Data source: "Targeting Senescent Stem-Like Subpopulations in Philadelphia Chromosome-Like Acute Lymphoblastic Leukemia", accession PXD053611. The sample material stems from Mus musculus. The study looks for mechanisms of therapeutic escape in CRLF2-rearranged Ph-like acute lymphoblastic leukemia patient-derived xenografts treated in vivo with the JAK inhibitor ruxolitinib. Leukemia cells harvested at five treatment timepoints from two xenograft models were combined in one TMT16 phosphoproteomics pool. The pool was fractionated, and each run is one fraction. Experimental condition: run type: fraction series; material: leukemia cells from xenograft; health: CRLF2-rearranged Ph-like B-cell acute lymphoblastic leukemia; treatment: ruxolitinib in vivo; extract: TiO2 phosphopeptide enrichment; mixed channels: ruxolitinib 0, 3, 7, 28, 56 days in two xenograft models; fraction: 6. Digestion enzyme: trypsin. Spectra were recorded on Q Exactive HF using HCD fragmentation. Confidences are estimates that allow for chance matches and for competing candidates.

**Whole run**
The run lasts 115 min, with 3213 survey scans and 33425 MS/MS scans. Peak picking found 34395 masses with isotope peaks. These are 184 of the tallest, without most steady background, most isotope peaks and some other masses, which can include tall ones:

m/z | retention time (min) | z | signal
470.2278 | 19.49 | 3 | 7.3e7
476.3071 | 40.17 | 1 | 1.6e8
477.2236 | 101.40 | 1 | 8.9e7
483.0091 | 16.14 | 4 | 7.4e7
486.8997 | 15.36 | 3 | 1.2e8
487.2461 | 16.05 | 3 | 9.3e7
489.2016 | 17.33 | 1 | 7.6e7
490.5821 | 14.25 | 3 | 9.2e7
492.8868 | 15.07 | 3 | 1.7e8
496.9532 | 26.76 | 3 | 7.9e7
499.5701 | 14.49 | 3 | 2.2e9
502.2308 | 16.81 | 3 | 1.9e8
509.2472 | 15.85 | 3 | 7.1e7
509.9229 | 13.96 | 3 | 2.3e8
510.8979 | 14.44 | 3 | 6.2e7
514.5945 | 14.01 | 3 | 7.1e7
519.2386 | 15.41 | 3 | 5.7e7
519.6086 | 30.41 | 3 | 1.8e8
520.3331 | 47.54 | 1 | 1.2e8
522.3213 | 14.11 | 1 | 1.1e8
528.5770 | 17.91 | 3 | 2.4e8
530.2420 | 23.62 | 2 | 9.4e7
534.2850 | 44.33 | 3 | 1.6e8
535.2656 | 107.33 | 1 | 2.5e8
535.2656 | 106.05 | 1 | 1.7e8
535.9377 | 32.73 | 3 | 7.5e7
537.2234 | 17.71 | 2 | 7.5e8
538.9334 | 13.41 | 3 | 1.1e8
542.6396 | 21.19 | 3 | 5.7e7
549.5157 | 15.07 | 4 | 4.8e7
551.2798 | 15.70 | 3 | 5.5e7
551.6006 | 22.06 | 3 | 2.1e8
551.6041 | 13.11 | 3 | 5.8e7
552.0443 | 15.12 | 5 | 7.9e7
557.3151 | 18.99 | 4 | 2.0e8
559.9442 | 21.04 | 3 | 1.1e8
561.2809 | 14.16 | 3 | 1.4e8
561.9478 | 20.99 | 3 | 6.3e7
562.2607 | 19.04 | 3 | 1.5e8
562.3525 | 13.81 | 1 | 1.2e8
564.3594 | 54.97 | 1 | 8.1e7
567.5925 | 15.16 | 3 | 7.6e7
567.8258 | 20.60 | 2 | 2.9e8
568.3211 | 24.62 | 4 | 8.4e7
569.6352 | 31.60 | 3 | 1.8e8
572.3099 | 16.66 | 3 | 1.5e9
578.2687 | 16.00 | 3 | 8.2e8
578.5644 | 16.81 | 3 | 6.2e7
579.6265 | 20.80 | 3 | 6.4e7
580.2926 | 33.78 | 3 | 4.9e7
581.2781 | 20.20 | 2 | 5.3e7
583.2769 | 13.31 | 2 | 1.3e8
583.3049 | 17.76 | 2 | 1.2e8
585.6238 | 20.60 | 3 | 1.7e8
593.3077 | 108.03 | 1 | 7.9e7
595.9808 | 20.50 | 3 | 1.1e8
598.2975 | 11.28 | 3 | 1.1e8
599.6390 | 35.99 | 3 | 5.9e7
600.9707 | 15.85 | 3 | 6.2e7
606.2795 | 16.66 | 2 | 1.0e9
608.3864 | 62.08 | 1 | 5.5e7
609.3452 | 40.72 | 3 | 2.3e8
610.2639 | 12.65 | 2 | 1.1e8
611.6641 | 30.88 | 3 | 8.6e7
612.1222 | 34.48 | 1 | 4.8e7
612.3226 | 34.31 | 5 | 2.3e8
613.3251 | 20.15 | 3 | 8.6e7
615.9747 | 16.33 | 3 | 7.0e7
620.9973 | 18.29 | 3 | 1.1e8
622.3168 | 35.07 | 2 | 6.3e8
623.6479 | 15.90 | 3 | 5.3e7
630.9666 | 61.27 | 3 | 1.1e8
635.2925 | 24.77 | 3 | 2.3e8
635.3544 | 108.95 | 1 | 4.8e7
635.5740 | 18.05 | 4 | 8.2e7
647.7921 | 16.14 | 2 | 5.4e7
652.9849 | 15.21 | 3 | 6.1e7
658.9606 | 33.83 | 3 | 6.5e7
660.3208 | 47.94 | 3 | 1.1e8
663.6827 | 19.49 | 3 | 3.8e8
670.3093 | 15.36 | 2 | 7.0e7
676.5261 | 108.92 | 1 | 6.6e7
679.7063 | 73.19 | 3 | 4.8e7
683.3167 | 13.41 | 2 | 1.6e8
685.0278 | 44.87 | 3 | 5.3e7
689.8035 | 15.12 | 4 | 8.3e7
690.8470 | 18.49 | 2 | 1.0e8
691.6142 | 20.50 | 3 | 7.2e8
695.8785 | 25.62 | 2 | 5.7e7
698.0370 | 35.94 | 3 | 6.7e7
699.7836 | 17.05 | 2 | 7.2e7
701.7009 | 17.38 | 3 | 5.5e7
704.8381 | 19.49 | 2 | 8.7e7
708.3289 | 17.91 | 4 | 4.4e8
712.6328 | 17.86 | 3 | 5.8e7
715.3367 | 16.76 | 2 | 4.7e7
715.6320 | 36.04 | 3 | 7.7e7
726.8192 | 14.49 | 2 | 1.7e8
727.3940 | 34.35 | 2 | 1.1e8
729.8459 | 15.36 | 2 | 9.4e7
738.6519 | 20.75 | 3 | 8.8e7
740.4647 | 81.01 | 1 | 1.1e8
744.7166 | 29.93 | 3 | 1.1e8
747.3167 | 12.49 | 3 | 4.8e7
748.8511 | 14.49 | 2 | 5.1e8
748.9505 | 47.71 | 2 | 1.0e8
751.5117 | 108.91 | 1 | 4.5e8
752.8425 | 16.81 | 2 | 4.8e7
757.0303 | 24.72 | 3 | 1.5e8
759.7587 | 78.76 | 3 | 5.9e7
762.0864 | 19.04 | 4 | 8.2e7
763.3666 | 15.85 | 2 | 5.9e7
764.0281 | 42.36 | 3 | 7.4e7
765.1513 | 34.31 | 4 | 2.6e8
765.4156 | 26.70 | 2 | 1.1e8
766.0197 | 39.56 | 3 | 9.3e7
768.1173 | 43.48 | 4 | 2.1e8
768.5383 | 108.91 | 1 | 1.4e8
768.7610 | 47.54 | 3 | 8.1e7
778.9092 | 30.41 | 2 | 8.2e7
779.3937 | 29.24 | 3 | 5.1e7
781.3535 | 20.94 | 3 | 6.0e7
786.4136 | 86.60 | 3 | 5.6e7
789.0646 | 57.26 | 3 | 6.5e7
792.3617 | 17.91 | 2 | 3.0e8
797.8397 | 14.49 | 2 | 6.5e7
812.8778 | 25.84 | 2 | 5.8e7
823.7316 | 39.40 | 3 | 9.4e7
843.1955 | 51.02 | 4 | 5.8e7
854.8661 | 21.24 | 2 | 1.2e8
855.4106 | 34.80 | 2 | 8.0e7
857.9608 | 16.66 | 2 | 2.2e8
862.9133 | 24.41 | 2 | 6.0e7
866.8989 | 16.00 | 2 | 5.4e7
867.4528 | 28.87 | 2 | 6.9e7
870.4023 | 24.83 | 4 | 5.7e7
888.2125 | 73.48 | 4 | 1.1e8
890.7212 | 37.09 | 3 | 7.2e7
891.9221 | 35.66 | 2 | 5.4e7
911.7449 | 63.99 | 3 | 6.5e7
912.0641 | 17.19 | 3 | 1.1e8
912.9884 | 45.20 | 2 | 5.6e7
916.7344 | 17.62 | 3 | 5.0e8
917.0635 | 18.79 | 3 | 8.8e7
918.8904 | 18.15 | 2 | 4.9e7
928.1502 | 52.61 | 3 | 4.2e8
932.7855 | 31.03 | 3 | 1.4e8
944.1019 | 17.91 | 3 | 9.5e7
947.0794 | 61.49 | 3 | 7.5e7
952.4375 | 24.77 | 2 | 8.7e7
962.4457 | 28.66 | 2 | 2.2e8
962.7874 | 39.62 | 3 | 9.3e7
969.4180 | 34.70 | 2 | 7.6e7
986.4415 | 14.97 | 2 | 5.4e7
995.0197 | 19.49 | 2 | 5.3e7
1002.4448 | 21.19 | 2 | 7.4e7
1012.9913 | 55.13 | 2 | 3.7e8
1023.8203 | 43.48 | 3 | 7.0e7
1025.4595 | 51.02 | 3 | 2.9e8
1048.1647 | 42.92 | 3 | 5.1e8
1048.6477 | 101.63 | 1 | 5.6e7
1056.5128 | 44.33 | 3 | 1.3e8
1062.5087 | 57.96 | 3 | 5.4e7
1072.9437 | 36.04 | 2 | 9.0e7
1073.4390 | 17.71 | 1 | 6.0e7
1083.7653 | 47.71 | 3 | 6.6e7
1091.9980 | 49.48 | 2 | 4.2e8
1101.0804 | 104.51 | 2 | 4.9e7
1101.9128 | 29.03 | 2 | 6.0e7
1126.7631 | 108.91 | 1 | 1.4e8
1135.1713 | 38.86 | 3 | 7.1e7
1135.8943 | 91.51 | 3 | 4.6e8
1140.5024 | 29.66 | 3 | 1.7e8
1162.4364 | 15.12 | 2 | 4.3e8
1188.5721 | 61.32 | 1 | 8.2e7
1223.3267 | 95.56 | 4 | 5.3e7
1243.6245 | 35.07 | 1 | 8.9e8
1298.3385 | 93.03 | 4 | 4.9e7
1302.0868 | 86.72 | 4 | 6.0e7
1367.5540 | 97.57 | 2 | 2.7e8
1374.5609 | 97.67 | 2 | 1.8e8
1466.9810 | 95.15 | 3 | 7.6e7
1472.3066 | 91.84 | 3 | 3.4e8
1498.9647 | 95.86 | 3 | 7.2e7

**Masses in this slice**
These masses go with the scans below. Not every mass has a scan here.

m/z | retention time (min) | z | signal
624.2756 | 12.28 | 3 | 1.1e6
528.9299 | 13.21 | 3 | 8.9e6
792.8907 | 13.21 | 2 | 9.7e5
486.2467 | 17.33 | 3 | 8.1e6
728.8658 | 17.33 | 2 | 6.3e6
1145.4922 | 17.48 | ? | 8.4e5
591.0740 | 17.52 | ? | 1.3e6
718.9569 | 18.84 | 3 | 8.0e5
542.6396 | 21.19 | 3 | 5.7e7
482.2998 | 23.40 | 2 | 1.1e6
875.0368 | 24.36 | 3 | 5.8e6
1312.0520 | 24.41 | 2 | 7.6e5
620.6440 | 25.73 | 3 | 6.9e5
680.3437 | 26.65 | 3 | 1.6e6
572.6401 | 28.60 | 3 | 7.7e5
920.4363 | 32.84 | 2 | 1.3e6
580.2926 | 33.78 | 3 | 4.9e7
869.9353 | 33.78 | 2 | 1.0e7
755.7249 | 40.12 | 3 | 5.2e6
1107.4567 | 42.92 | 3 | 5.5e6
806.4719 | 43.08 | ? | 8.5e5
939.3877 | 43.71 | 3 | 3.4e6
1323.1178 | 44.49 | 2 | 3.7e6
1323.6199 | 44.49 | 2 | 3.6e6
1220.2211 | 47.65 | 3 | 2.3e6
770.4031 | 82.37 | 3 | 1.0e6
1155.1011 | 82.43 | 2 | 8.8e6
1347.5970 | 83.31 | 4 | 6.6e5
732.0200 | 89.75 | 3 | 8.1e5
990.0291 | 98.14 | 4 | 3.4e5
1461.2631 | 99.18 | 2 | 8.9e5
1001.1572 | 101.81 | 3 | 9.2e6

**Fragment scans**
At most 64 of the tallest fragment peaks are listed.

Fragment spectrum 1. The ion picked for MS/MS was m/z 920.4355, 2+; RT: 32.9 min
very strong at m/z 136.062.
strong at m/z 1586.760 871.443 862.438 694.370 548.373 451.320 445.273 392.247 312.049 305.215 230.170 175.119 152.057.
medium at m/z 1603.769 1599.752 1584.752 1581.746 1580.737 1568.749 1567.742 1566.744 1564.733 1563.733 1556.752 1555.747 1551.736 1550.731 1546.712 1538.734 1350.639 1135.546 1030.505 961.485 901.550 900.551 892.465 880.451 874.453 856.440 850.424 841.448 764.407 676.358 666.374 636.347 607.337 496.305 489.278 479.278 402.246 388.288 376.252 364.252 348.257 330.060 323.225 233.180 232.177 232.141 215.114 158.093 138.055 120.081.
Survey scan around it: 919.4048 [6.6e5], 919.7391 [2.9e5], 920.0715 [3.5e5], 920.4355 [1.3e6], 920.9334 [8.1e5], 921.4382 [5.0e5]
Best match: [TMTpro]-SSQSSS[Phospho]QQFSGIGR
Confidence in the match: 90%
Alternative assignments: [TMTpro]-SSQSS[Phospho]SQQFSGIGR, probability 5%
Positional isomers that this scan does not fully resolve.
Identified fragments for the leading candidate:
175.119 y1
232.141 y2
402.246 y4
489.278 y5
636.347 y6
764.407 y7
892.465 y8
392.247 b1
479.278 b2
607.337 b3
694.370 b4
158.093 y1-NH3
215.114 y2-NH3
874.453 y8-H2O
961.485 y9-H3PO4
1135.546 y11-H3PO4
1350.639 y13-H3PO4
676.358 b4-H2O
850.424 b6-H3PO4
364.252 a1
666.374 a4
871.443 prec-H3PO4²⁺
120.081 imm(F)
305.215 intact tag

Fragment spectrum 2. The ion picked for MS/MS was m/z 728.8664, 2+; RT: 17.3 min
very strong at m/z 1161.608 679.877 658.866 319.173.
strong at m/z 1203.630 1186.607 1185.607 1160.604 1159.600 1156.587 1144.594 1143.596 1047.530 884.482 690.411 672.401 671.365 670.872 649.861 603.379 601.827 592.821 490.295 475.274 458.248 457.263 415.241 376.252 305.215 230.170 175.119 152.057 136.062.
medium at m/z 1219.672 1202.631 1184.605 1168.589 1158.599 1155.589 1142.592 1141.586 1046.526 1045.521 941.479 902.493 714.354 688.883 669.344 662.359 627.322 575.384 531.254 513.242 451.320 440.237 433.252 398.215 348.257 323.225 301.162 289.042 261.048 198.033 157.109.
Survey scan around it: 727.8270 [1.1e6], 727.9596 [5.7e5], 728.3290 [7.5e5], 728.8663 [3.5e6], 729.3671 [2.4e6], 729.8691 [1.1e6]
Best match: [TMTpro]-ANLS[Phospho]PDRGSR
Confidence in the match: 85%
Alternative assignments: [TMTpro]-ANLSPDRGS[Phospho]R, probability 15%
Positional isomers that this scan does not fully resolve.
Identified fragments for the leading candidate:
175.119 y1
319.173 y3
475.274 y4
376.252 b1
490.295 b2
603.379 b3
157.109 y1-H2O
301.162 y3-H2O
457.263 y4-H2O
458.248 y4-NH3
669.344 y6-H2O
672.401 b4-H3PO4
884.482 b6-H3PO4
592.821 b9-H3PO4²⁺
348.257 a1
575.384 a3
679.877 prec-H3PO4²⁺
513.242 internal PDRGS
305.215 intact tag

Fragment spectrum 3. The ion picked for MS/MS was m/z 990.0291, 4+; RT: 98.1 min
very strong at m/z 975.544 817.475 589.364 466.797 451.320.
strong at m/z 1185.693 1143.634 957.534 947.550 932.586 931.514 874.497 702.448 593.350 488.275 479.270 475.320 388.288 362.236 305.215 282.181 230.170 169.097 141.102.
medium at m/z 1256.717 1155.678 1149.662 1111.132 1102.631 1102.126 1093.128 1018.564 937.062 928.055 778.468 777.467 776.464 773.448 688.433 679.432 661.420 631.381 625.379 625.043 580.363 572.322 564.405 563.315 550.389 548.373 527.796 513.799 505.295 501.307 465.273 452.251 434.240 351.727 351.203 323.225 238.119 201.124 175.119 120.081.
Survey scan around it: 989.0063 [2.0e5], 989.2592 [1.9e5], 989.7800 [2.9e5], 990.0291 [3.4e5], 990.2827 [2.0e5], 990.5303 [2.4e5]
Best match: [TMTpro]-GLNLDGTPALSTLGGFS[Phospho]PASK[TMTpro]PSS[Phospho]PREVK[TMTpro] picked at isotope +1
Confidence in the match: 40%
Alternative assignments: [TMTpro]-GLNLDGTPALS[Phospho]TLGGFSPASK[TMTpro]PSS[Phospho]PREVK[TMTpro] picked at isotope +1, probability 30%; [TMTpro]-GLNLDGTPALST[Phospho]LGGFSPASK[TMTpro]PSS[Phospho]PREVK[TMTpro] picked at isotope +1, probability 25%
Positional isomers that this scan does not fully resolve.
Identified fragments for the leading candidate:
451.320 y1
550.389 y2
679.432 y3
932.586 y5
466.797 y5²⁺
362.236 b1
475.320 b2
589.364 b3
702.448 b4
817.475 b5
874.497 b6
975.544 b7
1143.634 b9
1256.717 b10
661.420 y3-H2O
501.307 y6-H3PO4²⁺
1185.693 y8-H3PO4
593.350 y8-H3PO4²⁺
937.062 y12-H3PO4²⁺
957.534 b7-H2O
947.550 a7
141.102 internal PA-CO
169.097 internal PA
201.124 internal LS
282.181 internal PAL
688.433 internal PASK[TMTpro]
120.081 imm(F)
305.215 intact tag

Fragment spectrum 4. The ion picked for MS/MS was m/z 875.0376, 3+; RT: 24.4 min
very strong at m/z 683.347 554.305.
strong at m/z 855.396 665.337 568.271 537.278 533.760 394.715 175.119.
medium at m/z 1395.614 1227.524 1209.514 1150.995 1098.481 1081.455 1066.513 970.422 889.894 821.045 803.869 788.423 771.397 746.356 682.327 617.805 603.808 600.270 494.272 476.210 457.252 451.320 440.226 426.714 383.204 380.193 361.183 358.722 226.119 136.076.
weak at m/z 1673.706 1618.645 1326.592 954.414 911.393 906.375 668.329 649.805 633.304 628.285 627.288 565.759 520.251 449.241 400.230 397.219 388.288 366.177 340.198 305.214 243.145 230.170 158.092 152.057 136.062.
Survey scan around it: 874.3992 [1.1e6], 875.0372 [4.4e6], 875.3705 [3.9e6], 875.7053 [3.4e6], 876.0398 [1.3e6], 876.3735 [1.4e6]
Best match: [TMTpro]-M[Oxidation]REDYDS[Phospho]VEQDGDEPGPQR
Confidence in the match: 99%
Alternative assignments: none
Identified fragments:
175.119 y1
400.230 y3
457.252 y4
554.305 y5
683.347 y6
855.396 y8
970.422 y9
1098.481 y10
1227.524 y11
1326.592 y12
426.714 b4²⁺
565.759 b6²⁺
158.092 y1-NH3
383.204 y3-NH3
440.226 y4-NH3
537.278 y5-NH3
665.337 y6-H2O
1081.455 y10-NH3
1209.514 y11-H2O
1395.614 y13-H3PO4
1673.706 y15-H3PO4
788.423 b4-CH4SO
1066.513 b6-CH4SO
600.270 b7-H3PO4²⁺
649.805 b8-H3PO4²⁺
226.119 internal PQ
380.193 internal PGPQ
136.076 imm(Y)
305.214 intact tag

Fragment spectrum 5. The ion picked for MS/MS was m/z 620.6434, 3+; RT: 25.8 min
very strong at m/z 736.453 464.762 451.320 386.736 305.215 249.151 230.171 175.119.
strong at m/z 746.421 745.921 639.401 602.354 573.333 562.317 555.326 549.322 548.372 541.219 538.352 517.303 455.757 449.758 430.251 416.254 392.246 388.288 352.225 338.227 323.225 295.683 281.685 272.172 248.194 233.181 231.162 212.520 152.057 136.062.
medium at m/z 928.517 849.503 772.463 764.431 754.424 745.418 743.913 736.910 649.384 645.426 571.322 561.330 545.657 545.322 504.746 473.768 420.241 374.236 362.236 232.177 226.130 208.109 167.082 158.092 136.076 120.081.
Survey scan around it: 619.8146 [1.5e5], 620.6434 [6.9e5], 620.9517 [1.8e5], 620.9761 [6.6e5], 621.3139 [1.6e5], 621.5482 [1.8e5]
Best match: [TMTpro]-REIS[Phospho]SS[Phospho]PTSK[TMTpro]
Confidence in the match: 95%
Alternative assignments: none
Identified fragments:
451.320 y1
538.352 y2
639.401 y3
736.453 y4
231.162 b1²⁺
295.683 b2²⁺
352.225 b3²⁺
573.333 b2-NH3
772.463 b4-H3PO4
386.736 b4-H3PO4²⁺
430.251 b5-H3PO4²⁺
305.215 intact tag

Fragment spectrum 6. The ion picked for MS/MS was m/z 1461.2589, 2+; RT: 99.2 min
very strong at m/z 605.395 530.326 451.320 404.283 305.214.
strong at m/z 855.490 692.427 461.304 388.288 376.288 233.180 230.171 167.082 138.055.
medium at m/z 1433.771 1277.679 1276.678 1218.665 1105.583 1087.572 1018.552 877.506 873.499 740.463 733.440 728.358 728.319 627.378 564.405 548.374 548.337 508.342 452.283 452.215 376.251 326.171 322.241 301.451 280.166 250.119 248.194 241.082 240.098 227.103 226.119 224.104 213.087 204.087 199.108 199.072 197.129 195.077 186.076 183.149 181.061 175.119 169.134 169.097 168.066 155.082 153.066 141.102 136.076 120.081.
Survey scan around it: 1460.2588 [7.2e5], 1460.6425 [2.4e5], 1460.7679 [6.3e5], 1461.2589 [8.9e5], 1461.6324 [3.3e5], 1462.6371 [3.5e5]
Best match: [TMTpro]-VGS[Phospho]PLDYSLVDLPSTNGQSPGK[TMTpro] picked at isotope +2
Confidence in the match: 95%
Alternative assignments: none
Identified fragments:
451.320 y1
508.342 y2
605.395 y3
692.427 y4
877.506 y6
1276.678 y10
404.283 b1
461.304 b2
530.326 b3-H3PO4
627.378 b4-H3PO4
740.463 b5-H3PO4
855.490 b6-H3PO4
1018.552 b7-H3PO4
1105.583 b8-H3PO4
1218.665 b9-H3PO4
376.288 a1
155.082 internal PG
326.171 internal PLD
136.076 imm(Y)
305.214 intact tag
1277.679 y10+i

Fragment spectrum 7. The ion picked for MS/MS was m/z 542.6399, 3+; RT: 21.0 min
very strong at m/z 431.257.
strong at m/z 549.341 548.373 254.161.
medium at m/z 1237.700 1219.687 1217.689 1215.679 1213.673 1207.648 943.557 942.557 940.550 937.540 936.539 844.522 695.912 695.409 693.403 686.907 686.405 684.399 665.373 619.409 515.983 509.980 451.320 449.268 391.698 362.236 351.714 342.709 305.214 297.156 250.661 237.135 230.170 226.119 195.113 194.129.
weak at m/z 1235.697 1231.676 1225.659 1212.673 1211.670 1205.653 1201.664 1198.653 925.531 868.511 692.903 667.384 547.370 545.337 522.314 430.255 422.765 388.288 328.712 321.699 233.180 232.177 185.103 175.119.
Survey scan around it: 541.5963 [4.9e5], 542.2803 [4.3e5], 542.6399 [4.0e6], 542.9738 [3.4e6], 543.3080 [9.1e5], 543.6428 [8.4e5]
Best match: no confident match

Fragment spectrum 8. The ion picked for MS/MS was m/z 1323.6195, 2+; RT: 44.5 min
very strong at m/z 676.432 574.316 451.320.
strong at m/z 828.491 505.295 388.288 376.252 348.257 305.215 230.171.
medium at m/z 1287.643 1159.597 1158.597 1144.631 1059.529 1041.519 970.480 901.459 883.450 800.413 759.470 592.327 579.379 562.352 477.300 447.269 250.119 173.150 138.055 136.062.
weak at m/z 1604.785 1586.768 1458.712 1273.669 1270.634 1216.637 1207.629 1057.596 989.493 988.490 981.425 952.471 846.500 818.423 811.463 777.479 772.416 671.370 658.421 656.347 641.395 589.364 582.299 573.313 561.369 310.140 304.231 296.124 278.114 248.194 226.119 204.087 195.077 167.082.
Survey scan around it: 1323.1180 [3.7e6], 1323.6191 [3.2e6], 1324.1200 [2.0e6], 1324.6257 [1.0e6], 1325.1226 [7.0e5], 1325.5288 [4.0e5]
Best match: [TMTpro]-AES[Phospho]PETSAVESTQST[Phospho]PQK[TMTpro] picked at isotope +1
Confidence in the match: 25%
Alternative assignments: [TMTpro]-AES[Phospho]PETSAVESTQS[Phospho]TPQK[TMTpro] picked at isotope +1, probability 20%; [TMTpro]-AESPET[Phospho]SAVESTQST[Phospho]PQK[TMTpro] picked at isotope +1, probability 15%; [TMTpro]-AESPET[Phospho]SAVESTQS[Phospho]TPQK[TMTpro] picked at isotope +1, probability 10%
Positional isomers that this scan does not fully resolve.
Identified fragments for the leading candidate:
451.320 y1
579.379 y2
676.432 y3
376.252 b1
505.295 b2
561.369 y2-H2O
562.352 y2-NH3
658.421 y3-H2O
759.470 y4-H3PO4
846.500 y5-H3PO4
574.316 b3-H3PO4
671.370 b4-H3PO4
800.413 b5-H3PO4
901.459 b6-H3PO4
981.425 b6-H2O
988.490 b7-H3PO4
1059.529 b8-H3PO4
1158.597 b9-H3PO4
1287.643 b10-H3PO4
348.257 a1
477.300 a2
226.119 internal PQ
305.215 intact tag
989.493 b7-H3PO4+i
1159.597 b9-H3PO4+i

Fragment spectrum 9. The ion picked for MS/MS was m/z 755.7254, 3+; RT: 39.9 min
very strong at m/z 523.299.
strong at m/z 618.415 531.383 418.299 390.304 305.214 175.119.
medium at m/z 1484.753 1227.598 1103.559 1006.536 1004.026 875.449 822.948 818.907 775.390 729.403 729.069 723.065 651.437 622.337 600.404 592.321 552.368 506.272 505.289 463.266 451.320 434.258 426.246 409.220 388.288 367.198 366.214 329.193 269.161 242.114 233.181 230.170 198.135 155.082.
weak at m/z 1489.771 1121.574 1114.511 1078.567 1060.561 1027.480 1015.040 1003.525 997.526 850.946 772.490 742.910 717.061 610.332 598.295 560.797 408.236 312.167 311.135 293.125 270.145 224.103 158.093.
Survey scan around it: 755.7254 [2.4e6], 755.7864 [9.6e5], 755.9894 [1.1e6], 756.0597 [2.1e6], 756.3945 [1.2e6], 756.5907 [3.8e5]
Best match: [TMTpro]-IISPGSSTPSSTRS[Phospho]PPPGR
Confidence in the match: 45%
Alternative assignments: [TMTpro]-IISPGSSTPSS[Phospho]TRSPPPGR, probability 10%; [TMTpro]-IISPGS[Phospho]STPSSTRSPPPGR, probability 10%; [TMTpro]-IISPGSSTPS[Phospho]STRSPPPGR, probability 10%
Positional isomers that this scan does not fully resolve.
Identified fragments for the leading candidate:
175.119 y1
329.193 y3
426.246 y4
523.299 y5
418.299 b1
531.383 b2
618.415 b3
772.490 b5
158.093 y1-NH3
312.167 y3-NH3
408.236 y4-H2O
409.220 y4-NH3
506.272 y5-NH3
592.321 y6-H3PO4
560.797 y11-H3PO4²⁺
775.390 y16-H3PO4²⁺
818.907 y17-H3PO4²⁺
875.449 y18-H3PO4²⁺
600.404 b3-H2O
822.948 b14-H3PO4²⁺
390.304 a1
723.065 prec-H3PO4³⁺
155.082 internal PG
224.103 internal SPG-H2O
242.114 internal SPG
305.214 intact tag

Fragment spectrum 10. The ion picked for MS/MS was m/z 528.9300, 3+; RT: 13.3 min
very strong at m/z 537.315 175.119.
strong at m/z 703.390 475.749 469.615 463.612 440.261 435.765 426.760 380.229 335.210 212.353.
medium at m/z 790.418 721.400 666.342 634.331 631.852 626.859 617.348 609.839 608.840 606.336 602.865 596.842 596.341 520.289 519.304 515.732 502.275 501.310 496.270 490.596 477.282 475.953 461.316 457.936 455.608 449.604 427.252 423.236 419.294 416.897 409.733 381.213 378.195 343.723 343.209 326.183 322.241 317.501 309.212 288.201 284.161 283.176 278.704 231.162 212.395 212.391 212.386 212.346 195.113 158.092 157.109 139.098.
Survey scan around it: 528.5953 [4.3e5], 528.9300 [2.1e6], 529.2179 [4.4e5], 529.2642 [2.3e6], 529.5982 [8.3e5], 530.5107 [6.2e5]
Best match: [TMTpro]-RRS[Phospho]PS[Phospho]PPPAR
Confidence in the match: 99%
Alternative assignments: none
Identified fragments:
175.119 y1
343.209 y3
440.261 y4
537.315 y5
461.316 b1
231.162 b1²⁺
309.212 b2²⁺
157.109 y1-H2O
158.092 y1-NH3
326.183 y3-NH3
423.236 y4-NH3
520.289 y5-NH3
606.336 y6-H3PO4
703.390 y7-H3PO4
343.723 b3-H3PO4²⁺
475.749 b5-H3PO4²⁺
515.732 b5-H2O²⁺
496.270 prec-H3PO4³⁺
195.113 internal PP

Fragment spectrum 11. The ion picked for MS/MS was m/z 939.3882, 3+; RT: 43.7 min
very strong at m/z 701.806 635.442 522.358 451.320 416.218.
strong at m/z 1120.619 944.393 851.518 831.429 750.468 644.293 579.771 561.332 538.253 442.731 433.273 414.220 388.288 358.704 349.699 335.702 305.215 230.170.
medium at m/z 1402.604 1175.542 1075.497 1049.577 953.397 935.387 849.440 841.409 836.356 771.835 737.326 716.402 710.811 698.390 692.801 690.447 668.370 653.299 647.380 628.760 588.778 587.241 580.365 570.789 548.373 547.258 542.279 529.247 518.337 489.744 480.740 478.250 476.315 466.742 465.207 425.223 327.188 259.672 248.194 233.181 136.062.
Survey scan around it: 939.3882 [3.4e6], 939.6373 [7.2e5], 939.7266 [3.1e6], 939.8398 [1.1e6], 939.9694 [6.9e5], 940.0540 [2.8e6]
Best match: [TMTpro]-GRES[Phospho]DEDT[Phospho]EDAS[Phospho]ETDLAK[TMTpro]
Confidence in the match: 90%
Alternative assignments: none
Identified fragments:
451.320 y1
522.358 y2
635.442 y3
750.468 y4
851.518 y5
518.337 b2
259.672 b2²⁺
647.380 b3
465.207 b5²⁺
587.241 b7²⁺
1049.577 y7-H3PO4
1120.619 y8-H3PO4
716.402 b4-H3PO4
358.704 b4-H3PO4²⁺
831.429 b5-H3PO4
416.218 b5-H3PO4²⁺
480.740 b6-H3PO4²⁺
1075.497 b7-H3PO4
538.253 b7-H3PO4²⁺
628.760 b8-H3PO4²⁺
305.215 intact tag

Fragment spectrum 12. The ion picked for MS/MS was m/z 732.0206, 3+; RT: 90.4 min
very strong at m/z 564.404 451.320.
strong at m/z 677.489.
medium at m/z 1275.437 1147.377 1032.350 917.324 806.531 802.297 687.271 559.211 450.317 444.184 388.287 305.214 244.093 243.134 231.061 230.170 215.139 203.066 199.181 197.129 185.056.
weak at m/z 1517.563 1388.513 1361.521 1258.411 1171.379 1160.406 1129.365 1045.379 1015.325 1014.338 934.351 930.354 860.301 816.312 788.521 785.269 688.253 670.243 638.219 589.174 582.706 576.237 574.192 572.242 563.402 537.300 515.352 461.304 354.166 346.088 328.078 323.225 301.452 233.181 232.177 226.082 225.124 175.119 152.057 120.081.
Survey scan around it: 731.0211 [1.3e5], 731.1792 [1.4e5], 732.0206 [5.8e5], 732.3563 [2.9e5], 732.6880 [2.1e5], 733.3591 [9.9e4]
Best match: no peptide assigned

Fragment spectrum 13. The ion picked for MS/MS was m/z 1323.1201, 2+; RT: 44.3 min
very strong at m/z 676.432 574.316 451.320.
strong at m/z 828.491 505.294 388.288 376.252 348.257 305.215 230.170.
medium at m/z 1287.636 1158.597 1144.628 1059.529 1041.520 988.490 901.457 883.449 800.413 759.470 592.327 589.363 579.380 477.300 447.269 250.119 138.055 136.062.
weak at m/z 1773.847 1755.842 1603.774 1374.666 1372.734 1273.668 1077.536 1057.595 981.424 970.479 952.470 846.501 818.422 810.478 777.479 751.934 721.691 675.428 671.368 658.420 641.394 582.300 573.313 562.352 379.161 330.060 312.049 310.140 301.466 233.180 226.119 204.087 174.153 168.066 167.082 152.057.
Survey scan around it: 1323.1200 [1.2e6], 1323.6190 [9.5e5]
Best match: [TMTpro]-AESPET[Phospho]SAVESTQS[Phospho]TPQK[TMTpro]
Confidence in the match: 30%
Alternative assignments: [TMTpro]-AES[Phospho]PETSAVESTQS[Phospho]TPQK[TMTpro], probability 15%; [TMTpro]-AESPET[Phospho]SAVESTQST[Phospho]PQK[TMTpro], probability 15%; [TMTpro]-AESPETS[Phospho]AVESTQS[Phospho]TPQK[TMTpro], probability 15%
Positional isomers that this scan does not fully resolve.
Identified fragments for the leading candidate:
451.320 y1
579.380 y2
676.432 y3
777.479 y4
376.252 b1
505.294 b2
592.327 b3
818.422 b5
562.352 y2-NH3
658.420 y3-H2O
759.470 y4-H2O
846.501 y5-H3PO4
574.316 b3-H2O
671.368 b4-H2O
800.413 b5-H2O
901.457 b6-H3PO4
981.424 b6-H2O
988.490 b7-H3PO4
1059.529 b8-H3PO4
1158.597 b9-H3PO4
1287.636 b10-H3PO4
1374.666 b11-H3PO4
1603.774 b13-H3PO4
348.257 a1
477.300 a2
226.119 internal PQ
305.215 intact tag

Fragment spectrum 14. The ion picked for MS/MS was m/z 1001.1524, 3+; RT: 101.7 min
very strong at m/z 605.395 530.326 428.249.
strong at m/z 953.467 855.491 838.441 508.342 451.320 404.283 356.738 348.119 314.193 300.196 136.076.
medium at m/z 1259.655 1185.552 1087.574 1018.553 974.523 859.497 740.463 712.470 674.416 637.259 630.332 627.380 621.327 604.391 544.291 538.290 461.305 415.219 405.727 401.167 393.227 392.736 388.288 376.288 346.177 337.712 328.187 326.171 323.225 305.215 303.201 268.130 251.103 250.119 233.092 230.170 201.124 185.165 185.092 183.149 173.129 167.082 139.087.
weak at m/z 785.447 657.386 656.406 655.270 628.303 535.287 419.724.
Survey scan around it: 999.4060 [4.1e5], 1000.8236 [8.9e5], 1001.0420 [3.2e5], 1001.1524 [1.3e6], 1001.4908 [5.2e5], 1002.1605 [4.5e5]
Best match: [TMTpro]-VGS[Phospho]PLDYSLVDLPSTNGQS[Phospho]PGK[TMTpro] picked at isotope +2
Confidence in the match: 50%
Alternative assignments: [TMTpro]-VGS[Phospho]PLDYS[Phospho]LVDLPSTN[Deamidated]GQSPGK[TMTpro] picked at isotope +1, probability 35%
Identified fragments for the leading candidate:
451.320 y1
508.342 y2
605.395 y3
303.201 y3²⁺
404.283 b1
461.305 b2
628.303 b3
838.441 b5
953.467 b6
674.416 y4-H3PO4
337.712 y4-H3PO4²⁺
859.497 y6-H3PO4
530.326 b3-H3PO4
627.380 b4-H3PO4
740.463 b5-H3PO4
855.491 b6-H3PO4
1018.553 b7-H3PO4
1185.552 b8-H2O
376.288 a1
167.082 internal PS-H2O
173.129 internal SL-CO
185.092 internal PS
201.124 internal SL
233.092 internal YS-H2O
251.103 internal YS
326.171 internal PLD
328.187 internal LVD
415.219 internal SLVD
136.076 imm(Y)
305.215 intact tag

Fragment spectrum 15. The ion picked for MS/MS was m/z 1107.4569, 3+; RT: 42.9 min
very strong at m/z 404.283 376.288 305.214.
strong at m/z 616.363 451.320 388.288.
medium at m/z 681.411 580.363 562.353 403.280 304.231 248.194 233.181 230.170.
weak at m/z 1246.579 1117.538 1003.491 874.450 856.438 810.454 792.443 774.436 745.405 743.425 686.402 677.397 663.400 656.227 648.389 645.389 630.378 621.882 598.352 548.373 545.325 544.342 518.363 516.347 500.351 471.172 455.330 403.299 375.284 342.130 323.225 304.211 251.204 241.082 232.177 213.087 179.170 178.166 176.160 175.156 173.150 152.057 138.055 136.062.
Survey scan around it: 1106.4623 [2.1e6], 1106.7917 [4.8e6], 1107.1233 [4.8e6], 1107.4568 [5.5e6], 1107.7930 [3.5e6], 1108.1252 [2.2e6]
Best match: unknown

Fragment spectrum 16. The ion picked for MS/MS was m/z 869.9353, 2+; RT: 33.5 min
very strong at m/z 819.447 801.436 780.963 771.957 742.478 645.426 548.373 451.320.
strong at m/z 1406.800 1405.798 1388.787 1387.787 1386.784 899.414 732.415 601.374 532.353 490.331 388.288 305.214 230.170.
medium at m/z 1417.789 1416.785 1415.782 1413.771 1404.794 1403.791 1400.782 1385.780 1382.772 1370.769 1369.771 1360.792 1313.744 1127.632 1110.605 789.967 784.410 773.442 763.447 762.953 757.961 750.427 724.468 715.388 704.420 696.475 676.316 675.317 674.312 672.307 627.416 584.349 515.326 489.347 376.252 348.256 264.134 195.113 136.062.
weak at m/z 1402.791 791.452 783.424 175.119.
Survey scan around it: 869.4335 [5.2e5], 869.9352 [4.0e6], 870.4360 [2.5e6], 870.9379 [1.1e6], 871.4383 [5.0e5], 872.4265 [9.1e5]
Best match: [TMTpro]-ARS[Phospho]MS[Phospho]PPPK[TMTpro]
Confidence in the match: 99%
Alternative assignments: none
Identified fragments:
451.320 y1
548.373 y2
645.426 y3
742.478 y4
376.252 b1
532.353 b2
627.416 y3-H2O
724.468 y4-H2O
515.326 b2-NH3
601.374 b3-H3PO4
732.415 b4-H3PO4
899.414 b5-H3PO4
348.256 a1
305.214 intact tag

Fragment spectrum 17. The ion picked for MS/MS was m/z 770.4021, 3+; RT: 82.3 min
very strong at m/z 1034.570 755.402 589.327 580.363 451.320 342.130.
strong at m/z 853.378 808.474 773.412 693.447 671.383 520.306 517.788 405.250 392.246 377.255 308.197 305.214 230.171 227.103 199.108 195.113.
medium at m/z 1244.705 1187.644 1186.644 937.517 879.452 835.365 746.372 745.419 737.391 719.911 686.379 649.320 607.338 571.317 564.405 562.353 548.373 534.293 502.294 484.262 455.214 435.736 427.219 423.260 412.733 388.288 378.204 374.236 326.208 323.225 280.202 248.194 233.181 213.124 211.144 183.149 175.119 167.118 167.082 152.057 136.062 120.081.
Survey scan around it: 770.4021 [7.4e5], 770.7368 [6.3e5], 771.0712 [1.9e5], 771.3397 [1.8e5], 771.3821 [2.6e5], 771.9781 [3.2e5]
Best match: [TMTpro]-SQS[Phospho]PSPPPLPEDLEK[TMTpro]
Confidence in the match: 98%
Alternative assignments: none
Identified fragments:
451.320 y1
580.363 y2
693.447 y3
808.474 y4
937.517 y5
1034.570 y6
517.788 y6²⁺
1244.705 y8
671.383 y9²⁺
719.911 y10²⁺
392.246 b1
520.306 b2
562.353 y2-H2O
502.294 b2-H2O
589.327 b3-H3PO4
686.379 b4-H3PO4
773.412 b5-H3PO4
853.378 b5-H2O
167.118 internal PP-CO
183.149 internal PL-CO
195.113 internal PP
199.108 internal PE-CO
211.144 internal PL
227.103 internal PE
308.197 internal PPL
342.130 internal PED
405.250 internal PPPL
455.214 internal LPED
534.293 internal PPLPE
649.320 internal PPLPED
305.214 intact tag

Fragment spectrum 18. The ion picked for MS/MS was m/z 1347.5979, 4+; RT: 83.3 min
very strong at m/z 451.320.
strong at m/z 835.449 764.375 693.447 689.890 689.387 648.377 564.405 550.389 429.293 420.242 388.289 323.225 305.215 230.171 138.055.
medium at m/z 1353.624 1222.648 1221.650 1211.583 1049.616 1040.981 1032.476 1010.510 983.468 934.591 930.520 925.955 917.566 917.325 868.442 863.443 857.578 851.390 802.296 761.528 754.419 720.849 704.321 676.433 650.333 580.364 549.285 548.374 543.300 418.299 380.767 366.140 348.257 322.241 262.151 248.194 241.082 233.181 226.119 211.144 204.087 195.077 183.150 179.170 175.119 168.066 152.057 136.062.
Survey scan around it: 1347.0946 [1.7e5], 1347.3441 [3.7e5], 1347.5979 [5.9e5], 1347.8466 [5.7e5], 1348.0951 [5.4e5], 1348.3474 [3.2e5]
Best match: [TMTpro]-DETNVK[TMTpro]M[Oxidation]ES[Phospho]EAGADDS[Phospho]AEEGDLLDDDDNEDRGDDQLELK[TMTpro] picked at isotope +1
Confidence in the match: 90%
Alternative assignments: none
Identified fragments:
451.320 y1
564.405 y2
693.447 y3
934.591 y5
1049.616 y6
689.387 y9²⁺
868.442 y12²⁺
925.955 y13²⁺
983.468 y14²⁺
1040.981 y15²⁺
1211.583 y18²⁺
420.242 b1
549.285 b2
650.333 b3
764.375 b4
863.443 b5
648.377 b6²⁺
917.566 y5-NH3
1032.476 y15-NH3²⁺
1353.624 y21-NH3²⁺
835.449 a5
305.215 intact tag
689.890 y9²⁺+i

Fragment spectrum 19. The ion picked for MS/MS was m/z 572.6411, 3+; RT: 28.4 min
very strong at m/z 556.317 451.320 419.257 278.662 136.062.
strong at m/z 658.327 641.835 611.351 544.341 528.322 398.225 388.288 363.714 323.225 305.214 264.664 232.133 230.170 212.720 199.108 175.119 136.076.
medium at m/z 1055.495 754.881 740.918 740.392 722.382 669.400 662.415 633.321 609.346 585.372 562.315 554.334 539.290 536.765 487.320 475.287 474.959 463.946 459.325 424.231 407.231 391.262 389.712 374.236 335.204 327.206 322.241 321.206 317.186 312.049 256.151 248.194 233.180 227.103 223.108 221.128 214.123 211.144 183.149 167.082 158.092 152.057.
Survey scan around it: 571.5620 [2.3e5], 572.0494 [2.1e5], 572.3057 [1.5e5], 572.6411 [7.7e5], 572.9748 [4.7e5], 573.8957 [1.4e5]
Best match: [TMTpro]-NHLGSYEC[Carbamidomethyl]K[TMTpro]
Confidence in the match: 99%
Alternative assignments: none
Identified fragments:
451.320 y1
611.351 y2
740.392 y3
419.257 b1
556.317 b2
278.662 b2²⁺
669.400 b3
335.204 b3²⁺
363.714 b4²⁺
407.231 b5²⁺
722.382 y3-H2O
539.290 b2-NH3
398.225 b5-H2O²⁺
391.262 a1
528.322 a2
136.076 imm(Y)
305.214 intact tag

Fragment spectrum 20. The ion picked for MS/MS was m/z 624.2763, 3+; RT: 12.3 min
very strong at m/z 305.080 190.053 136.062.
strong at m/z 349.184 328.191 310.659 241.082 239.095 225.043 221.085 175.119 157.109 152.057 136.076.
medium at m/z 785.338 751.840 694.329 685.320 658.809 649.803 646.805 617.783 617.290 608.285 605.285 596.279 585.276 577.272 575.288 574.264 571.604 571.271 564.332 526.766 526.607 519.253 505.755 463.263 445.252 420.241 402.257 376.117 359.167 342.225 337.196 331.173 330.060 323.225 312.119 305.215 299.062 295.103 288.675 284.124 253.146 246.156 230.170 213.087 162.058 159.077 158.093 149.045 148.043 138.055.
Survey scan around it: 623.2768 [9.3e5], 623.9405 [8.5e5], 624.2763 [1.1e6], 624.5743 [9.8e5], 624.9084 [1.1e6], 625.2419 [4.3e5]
Best match: [TMTpro]-DRY[Phospho]NSDN[Deamidated]DRSSR picked at isotope +1
Confidence in the match: 35%
Alternative assignments: none
Identified fragments:
175.119 y1
349.184 y3
253.146 y4²⁺
310.659 y5²⁺
420.241 b1
288.675 b2²⁺
157.109 y1-H2O
158.093 y1-NH3
331.173 y3-H2O
359.167 y6-H2O²⁺
136.076 imm(Y)
305.215 intact tag

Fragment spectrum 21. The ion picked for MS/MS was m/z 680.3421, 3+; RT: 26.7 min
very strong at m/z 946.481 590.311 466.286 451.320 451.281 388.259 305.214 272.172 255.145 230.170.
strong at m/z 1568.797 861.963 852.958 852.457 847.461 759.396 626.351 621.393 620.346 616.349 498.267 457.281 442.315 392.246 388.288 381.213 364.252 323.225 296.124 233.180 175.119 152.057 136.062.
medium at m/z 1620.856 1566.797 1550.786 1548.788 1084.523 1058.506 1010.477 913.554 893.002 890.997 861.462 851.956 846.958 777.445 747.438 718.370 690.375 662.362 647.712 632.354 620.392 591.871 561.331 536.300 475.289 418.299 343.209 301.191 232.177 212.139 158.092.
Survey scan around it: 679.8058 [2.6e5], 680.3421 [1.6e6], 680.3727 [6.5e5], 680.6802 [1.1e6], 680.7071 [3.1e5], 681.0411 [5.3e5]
Best match: [TMTpro]-SM[Oxidation]DQLDSS[Phospho]PARK[TMTpro]
Confidence in the match: 65%
Alternative assignments: [TMTpro]-SM[Oxidation]DQLDS[Phospho]SPARK[TMTpro], probability 25%
Positional isomers that this scan does not fully resolve.
Identified fragments for the leading candidate:
451.320 y1
388.259 y4²⁺
392.246 b1
1010.477 b6
466.286 y6-H3PO4²⁺
590.311 b3-CH4SO
718.370 b4-CH4SO
946.481 b6-CH4SO
364.252 a1
305.214 intact tag

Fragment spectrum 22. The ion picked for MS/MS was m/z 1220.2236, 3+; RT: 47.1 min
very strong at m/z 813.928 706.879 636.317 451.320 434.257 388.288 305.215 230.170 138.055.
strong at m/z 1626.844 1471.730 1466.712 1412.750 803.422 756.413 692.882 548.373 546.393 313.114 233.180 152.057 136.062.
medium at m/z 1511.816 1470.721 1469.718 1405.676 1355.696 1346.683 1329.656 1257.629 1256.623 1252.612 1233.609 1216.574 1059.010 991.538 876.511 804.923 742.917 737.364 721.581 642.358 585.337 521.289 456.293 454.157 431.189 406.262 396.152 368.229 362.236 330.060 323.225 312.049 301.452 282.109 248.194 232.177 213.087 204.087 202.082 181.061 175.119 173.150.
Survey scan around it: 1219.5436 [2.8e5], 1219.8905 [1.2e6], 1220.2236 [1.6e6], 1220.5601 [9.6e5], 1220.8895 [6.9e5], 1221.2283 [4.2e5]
Best match: [TMTpro]-ESDTK[TMTpro]NEVN[Deamidated]GT[Phospho]S[Phospho]EDIK[TMTpro]SEGDTQSN picked at isotope +1
Confidence in the match: 80%
Alternative assignments: none
Identified fragments:
434.257 b1
521.289 b2
636.317 b3
737.364 b4
585.337 b5²⁺
642.358 b6²⁺
1412.750 b7
706.879 b7²⁺
1511.816 b8
756.413 b8²⁺
1626.844 b9
813.928 b9²⁺
202.082 y2-H2O
431.189 y4-H2O
804.923 b9-H2O²⁺
406.262 a1
305.215 intact tag

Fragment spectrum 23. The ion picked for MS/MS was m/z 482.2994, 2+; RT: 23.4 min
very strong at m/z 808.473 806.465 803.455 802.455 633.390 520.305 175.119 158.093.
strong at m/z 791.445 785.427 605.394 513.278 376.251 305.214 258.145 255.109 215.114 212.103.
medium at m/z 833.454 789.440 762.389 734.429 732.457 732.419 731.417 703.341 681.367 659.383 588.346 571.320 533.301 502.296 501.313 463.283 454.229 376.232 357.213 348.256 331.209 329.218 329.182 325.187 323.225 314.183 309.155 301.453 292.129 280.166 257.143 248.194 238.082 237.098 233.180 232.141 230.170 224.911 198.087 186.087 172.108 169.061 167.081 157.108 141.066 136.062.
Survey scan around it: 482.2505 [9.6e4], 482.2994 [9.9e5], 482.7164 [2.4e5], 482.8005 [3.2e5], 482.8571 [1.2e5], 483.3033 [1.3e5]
Best match: [TMTpro]-SAGLVGR
Confidence in the match: 50%
Alternative assignments: [TMTpro]-ASGLVGR, probability 45%
The order of two neighbouring residues is in doubt.
Identified fragments for the leading candidate:
175.119 y1
232.141 y2
331.209 y3
501.313 y5
463.283 b2
520.305 b3
633.390 b4
732.457 b5
157.108 y1-H2O
158.093 y1-NH3
215.114 y2-NH3
314.183 y3-NH3
502.296 b3-H2O
605.394 a4
305.214 intact tag

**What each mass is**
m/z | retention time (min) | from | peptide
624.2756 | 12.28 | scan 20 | [TMTpro]-DRY[Phospho]NSDN[Deamidated]DRSSR picked at isotope +1 (only a guess)
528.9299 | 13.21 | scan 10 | [TMTpro]-RRS[Phospho]PS[Phospho]PPPAR
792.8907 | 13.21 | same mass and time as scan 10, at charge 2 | [TMTpro]-RRS[Phospho]PS[Phospho]PPPAR
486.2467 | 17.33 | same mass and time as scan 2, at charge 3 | [TMTpro]-ANLS[Phospho]PDRGSR (site uncertain)
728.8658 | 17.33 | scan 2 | [TMTpro]-ANLS[Phospho]PDRGSR (site uncertain)
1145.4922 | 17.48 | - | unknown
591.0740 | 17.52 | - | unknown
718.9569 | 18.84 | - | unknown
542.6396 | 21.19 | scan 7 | unknown
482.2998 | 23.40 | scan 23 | [TMTpro]-SAGLVGR (uncertain)
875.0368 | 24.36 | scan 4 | [TMTpro]-M[Oxidation]REDYDS[Phospho]VEQDGDEPGPQR
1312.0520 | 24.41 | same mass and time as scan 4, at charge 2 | [TMTpro]-M[Oxidation]REDYDS[Phospho]VEQDGDEPGPQR
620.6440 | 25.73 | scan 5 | [TMTpro]-REIS[Phospho]SS[Phospho]PTSK[TMTpro]
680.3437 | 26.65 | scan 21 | [TMTpro]-SM[Oxidation]DQLDSS[Phospho]PARK[TMTpro] (site uncertain)
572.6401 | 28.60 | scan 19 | [TMTpro]-NHLGSYEC[Carbamidomethyl]K[TMTpro]
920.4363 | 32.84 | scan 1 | [TMTpro]-SSQSSS[Phospho]QQFSGIGR (site uncertain)
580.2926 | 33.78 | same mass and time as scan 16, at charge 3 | [TMTpro]-ARS[Phospho]MS[Phospho]PPPK[TMTpro]
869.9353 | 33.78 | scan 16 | [TMTpro]-ARS[Phospho]MS[Phospho]PPPK[TMTpro]
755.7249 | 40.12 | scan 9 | [TMTpro]-IISPGSSTPSSTRS[Phospho]PPPGR (only a guess)
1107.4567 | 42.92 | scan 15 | unknown
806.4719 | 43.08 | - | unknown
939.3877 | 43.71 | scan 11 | [TMTpro]-GRES[Phospho]DEDT[Phospho]EDAS[Phospho]ETDLAK[TMTpro]
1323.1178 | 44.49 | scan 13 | [TMTpro]-AESPET[Phospho]SAVESTQS[Phospho]TPQK[TMTpro] (only a guess)
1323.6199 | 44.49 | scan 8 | [TMTpro]-AES[Phospho]PETSAVESTQST[Phospho]PQK[TMTpro] picked at isotope +1 (only a guess)
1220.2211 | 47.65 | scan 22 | [TMTpro]-ESDTK[TMTpro]NEVN[Deamidated]GT[Phospho]S[Phospho]EDIK[TMTpro]SEGDTQSN picked at isotope +1 (uncertain)
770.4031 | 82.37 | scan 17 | [TMTpro]-SQS[Phospho]PSPPPLPEDLEK[TMTpro]
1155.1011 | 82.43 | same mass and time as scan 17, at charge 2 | [TMTpro]-SQS[Phospho]PSPPPLPEDLEK[TMTpro]
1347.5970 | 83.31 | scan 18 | [TMTpro]-DETNVK[TMTpro]M[Oxidation]ES[Phospho]EAGADDS[Phospho]AEEGDLLDDDDNEDRGDDQLELK[TMTpro] picked at isotope +1
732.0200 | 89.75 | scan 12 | unknown
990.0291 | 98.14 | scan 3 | [TMTpro]-GLNLDGTPALSTLGGFS[Phospho]PASK[TMTpro]PSS[Phospho]PREVK[TMTpro] picked at isotope +1 (site uncertain)
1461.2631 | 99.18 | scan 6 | [TMTpro]-VGS[Phospho]PLDYSLVDLPSTNGQSPGK[TMTpro] picked at isotope +2
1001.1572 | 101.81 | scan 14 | [TMTpro]-VGS[Phospho]PLDYSLVDLPSTNGQS[Phospho]PGK[TMTpro] picked at isotope +2 (modification uncertain)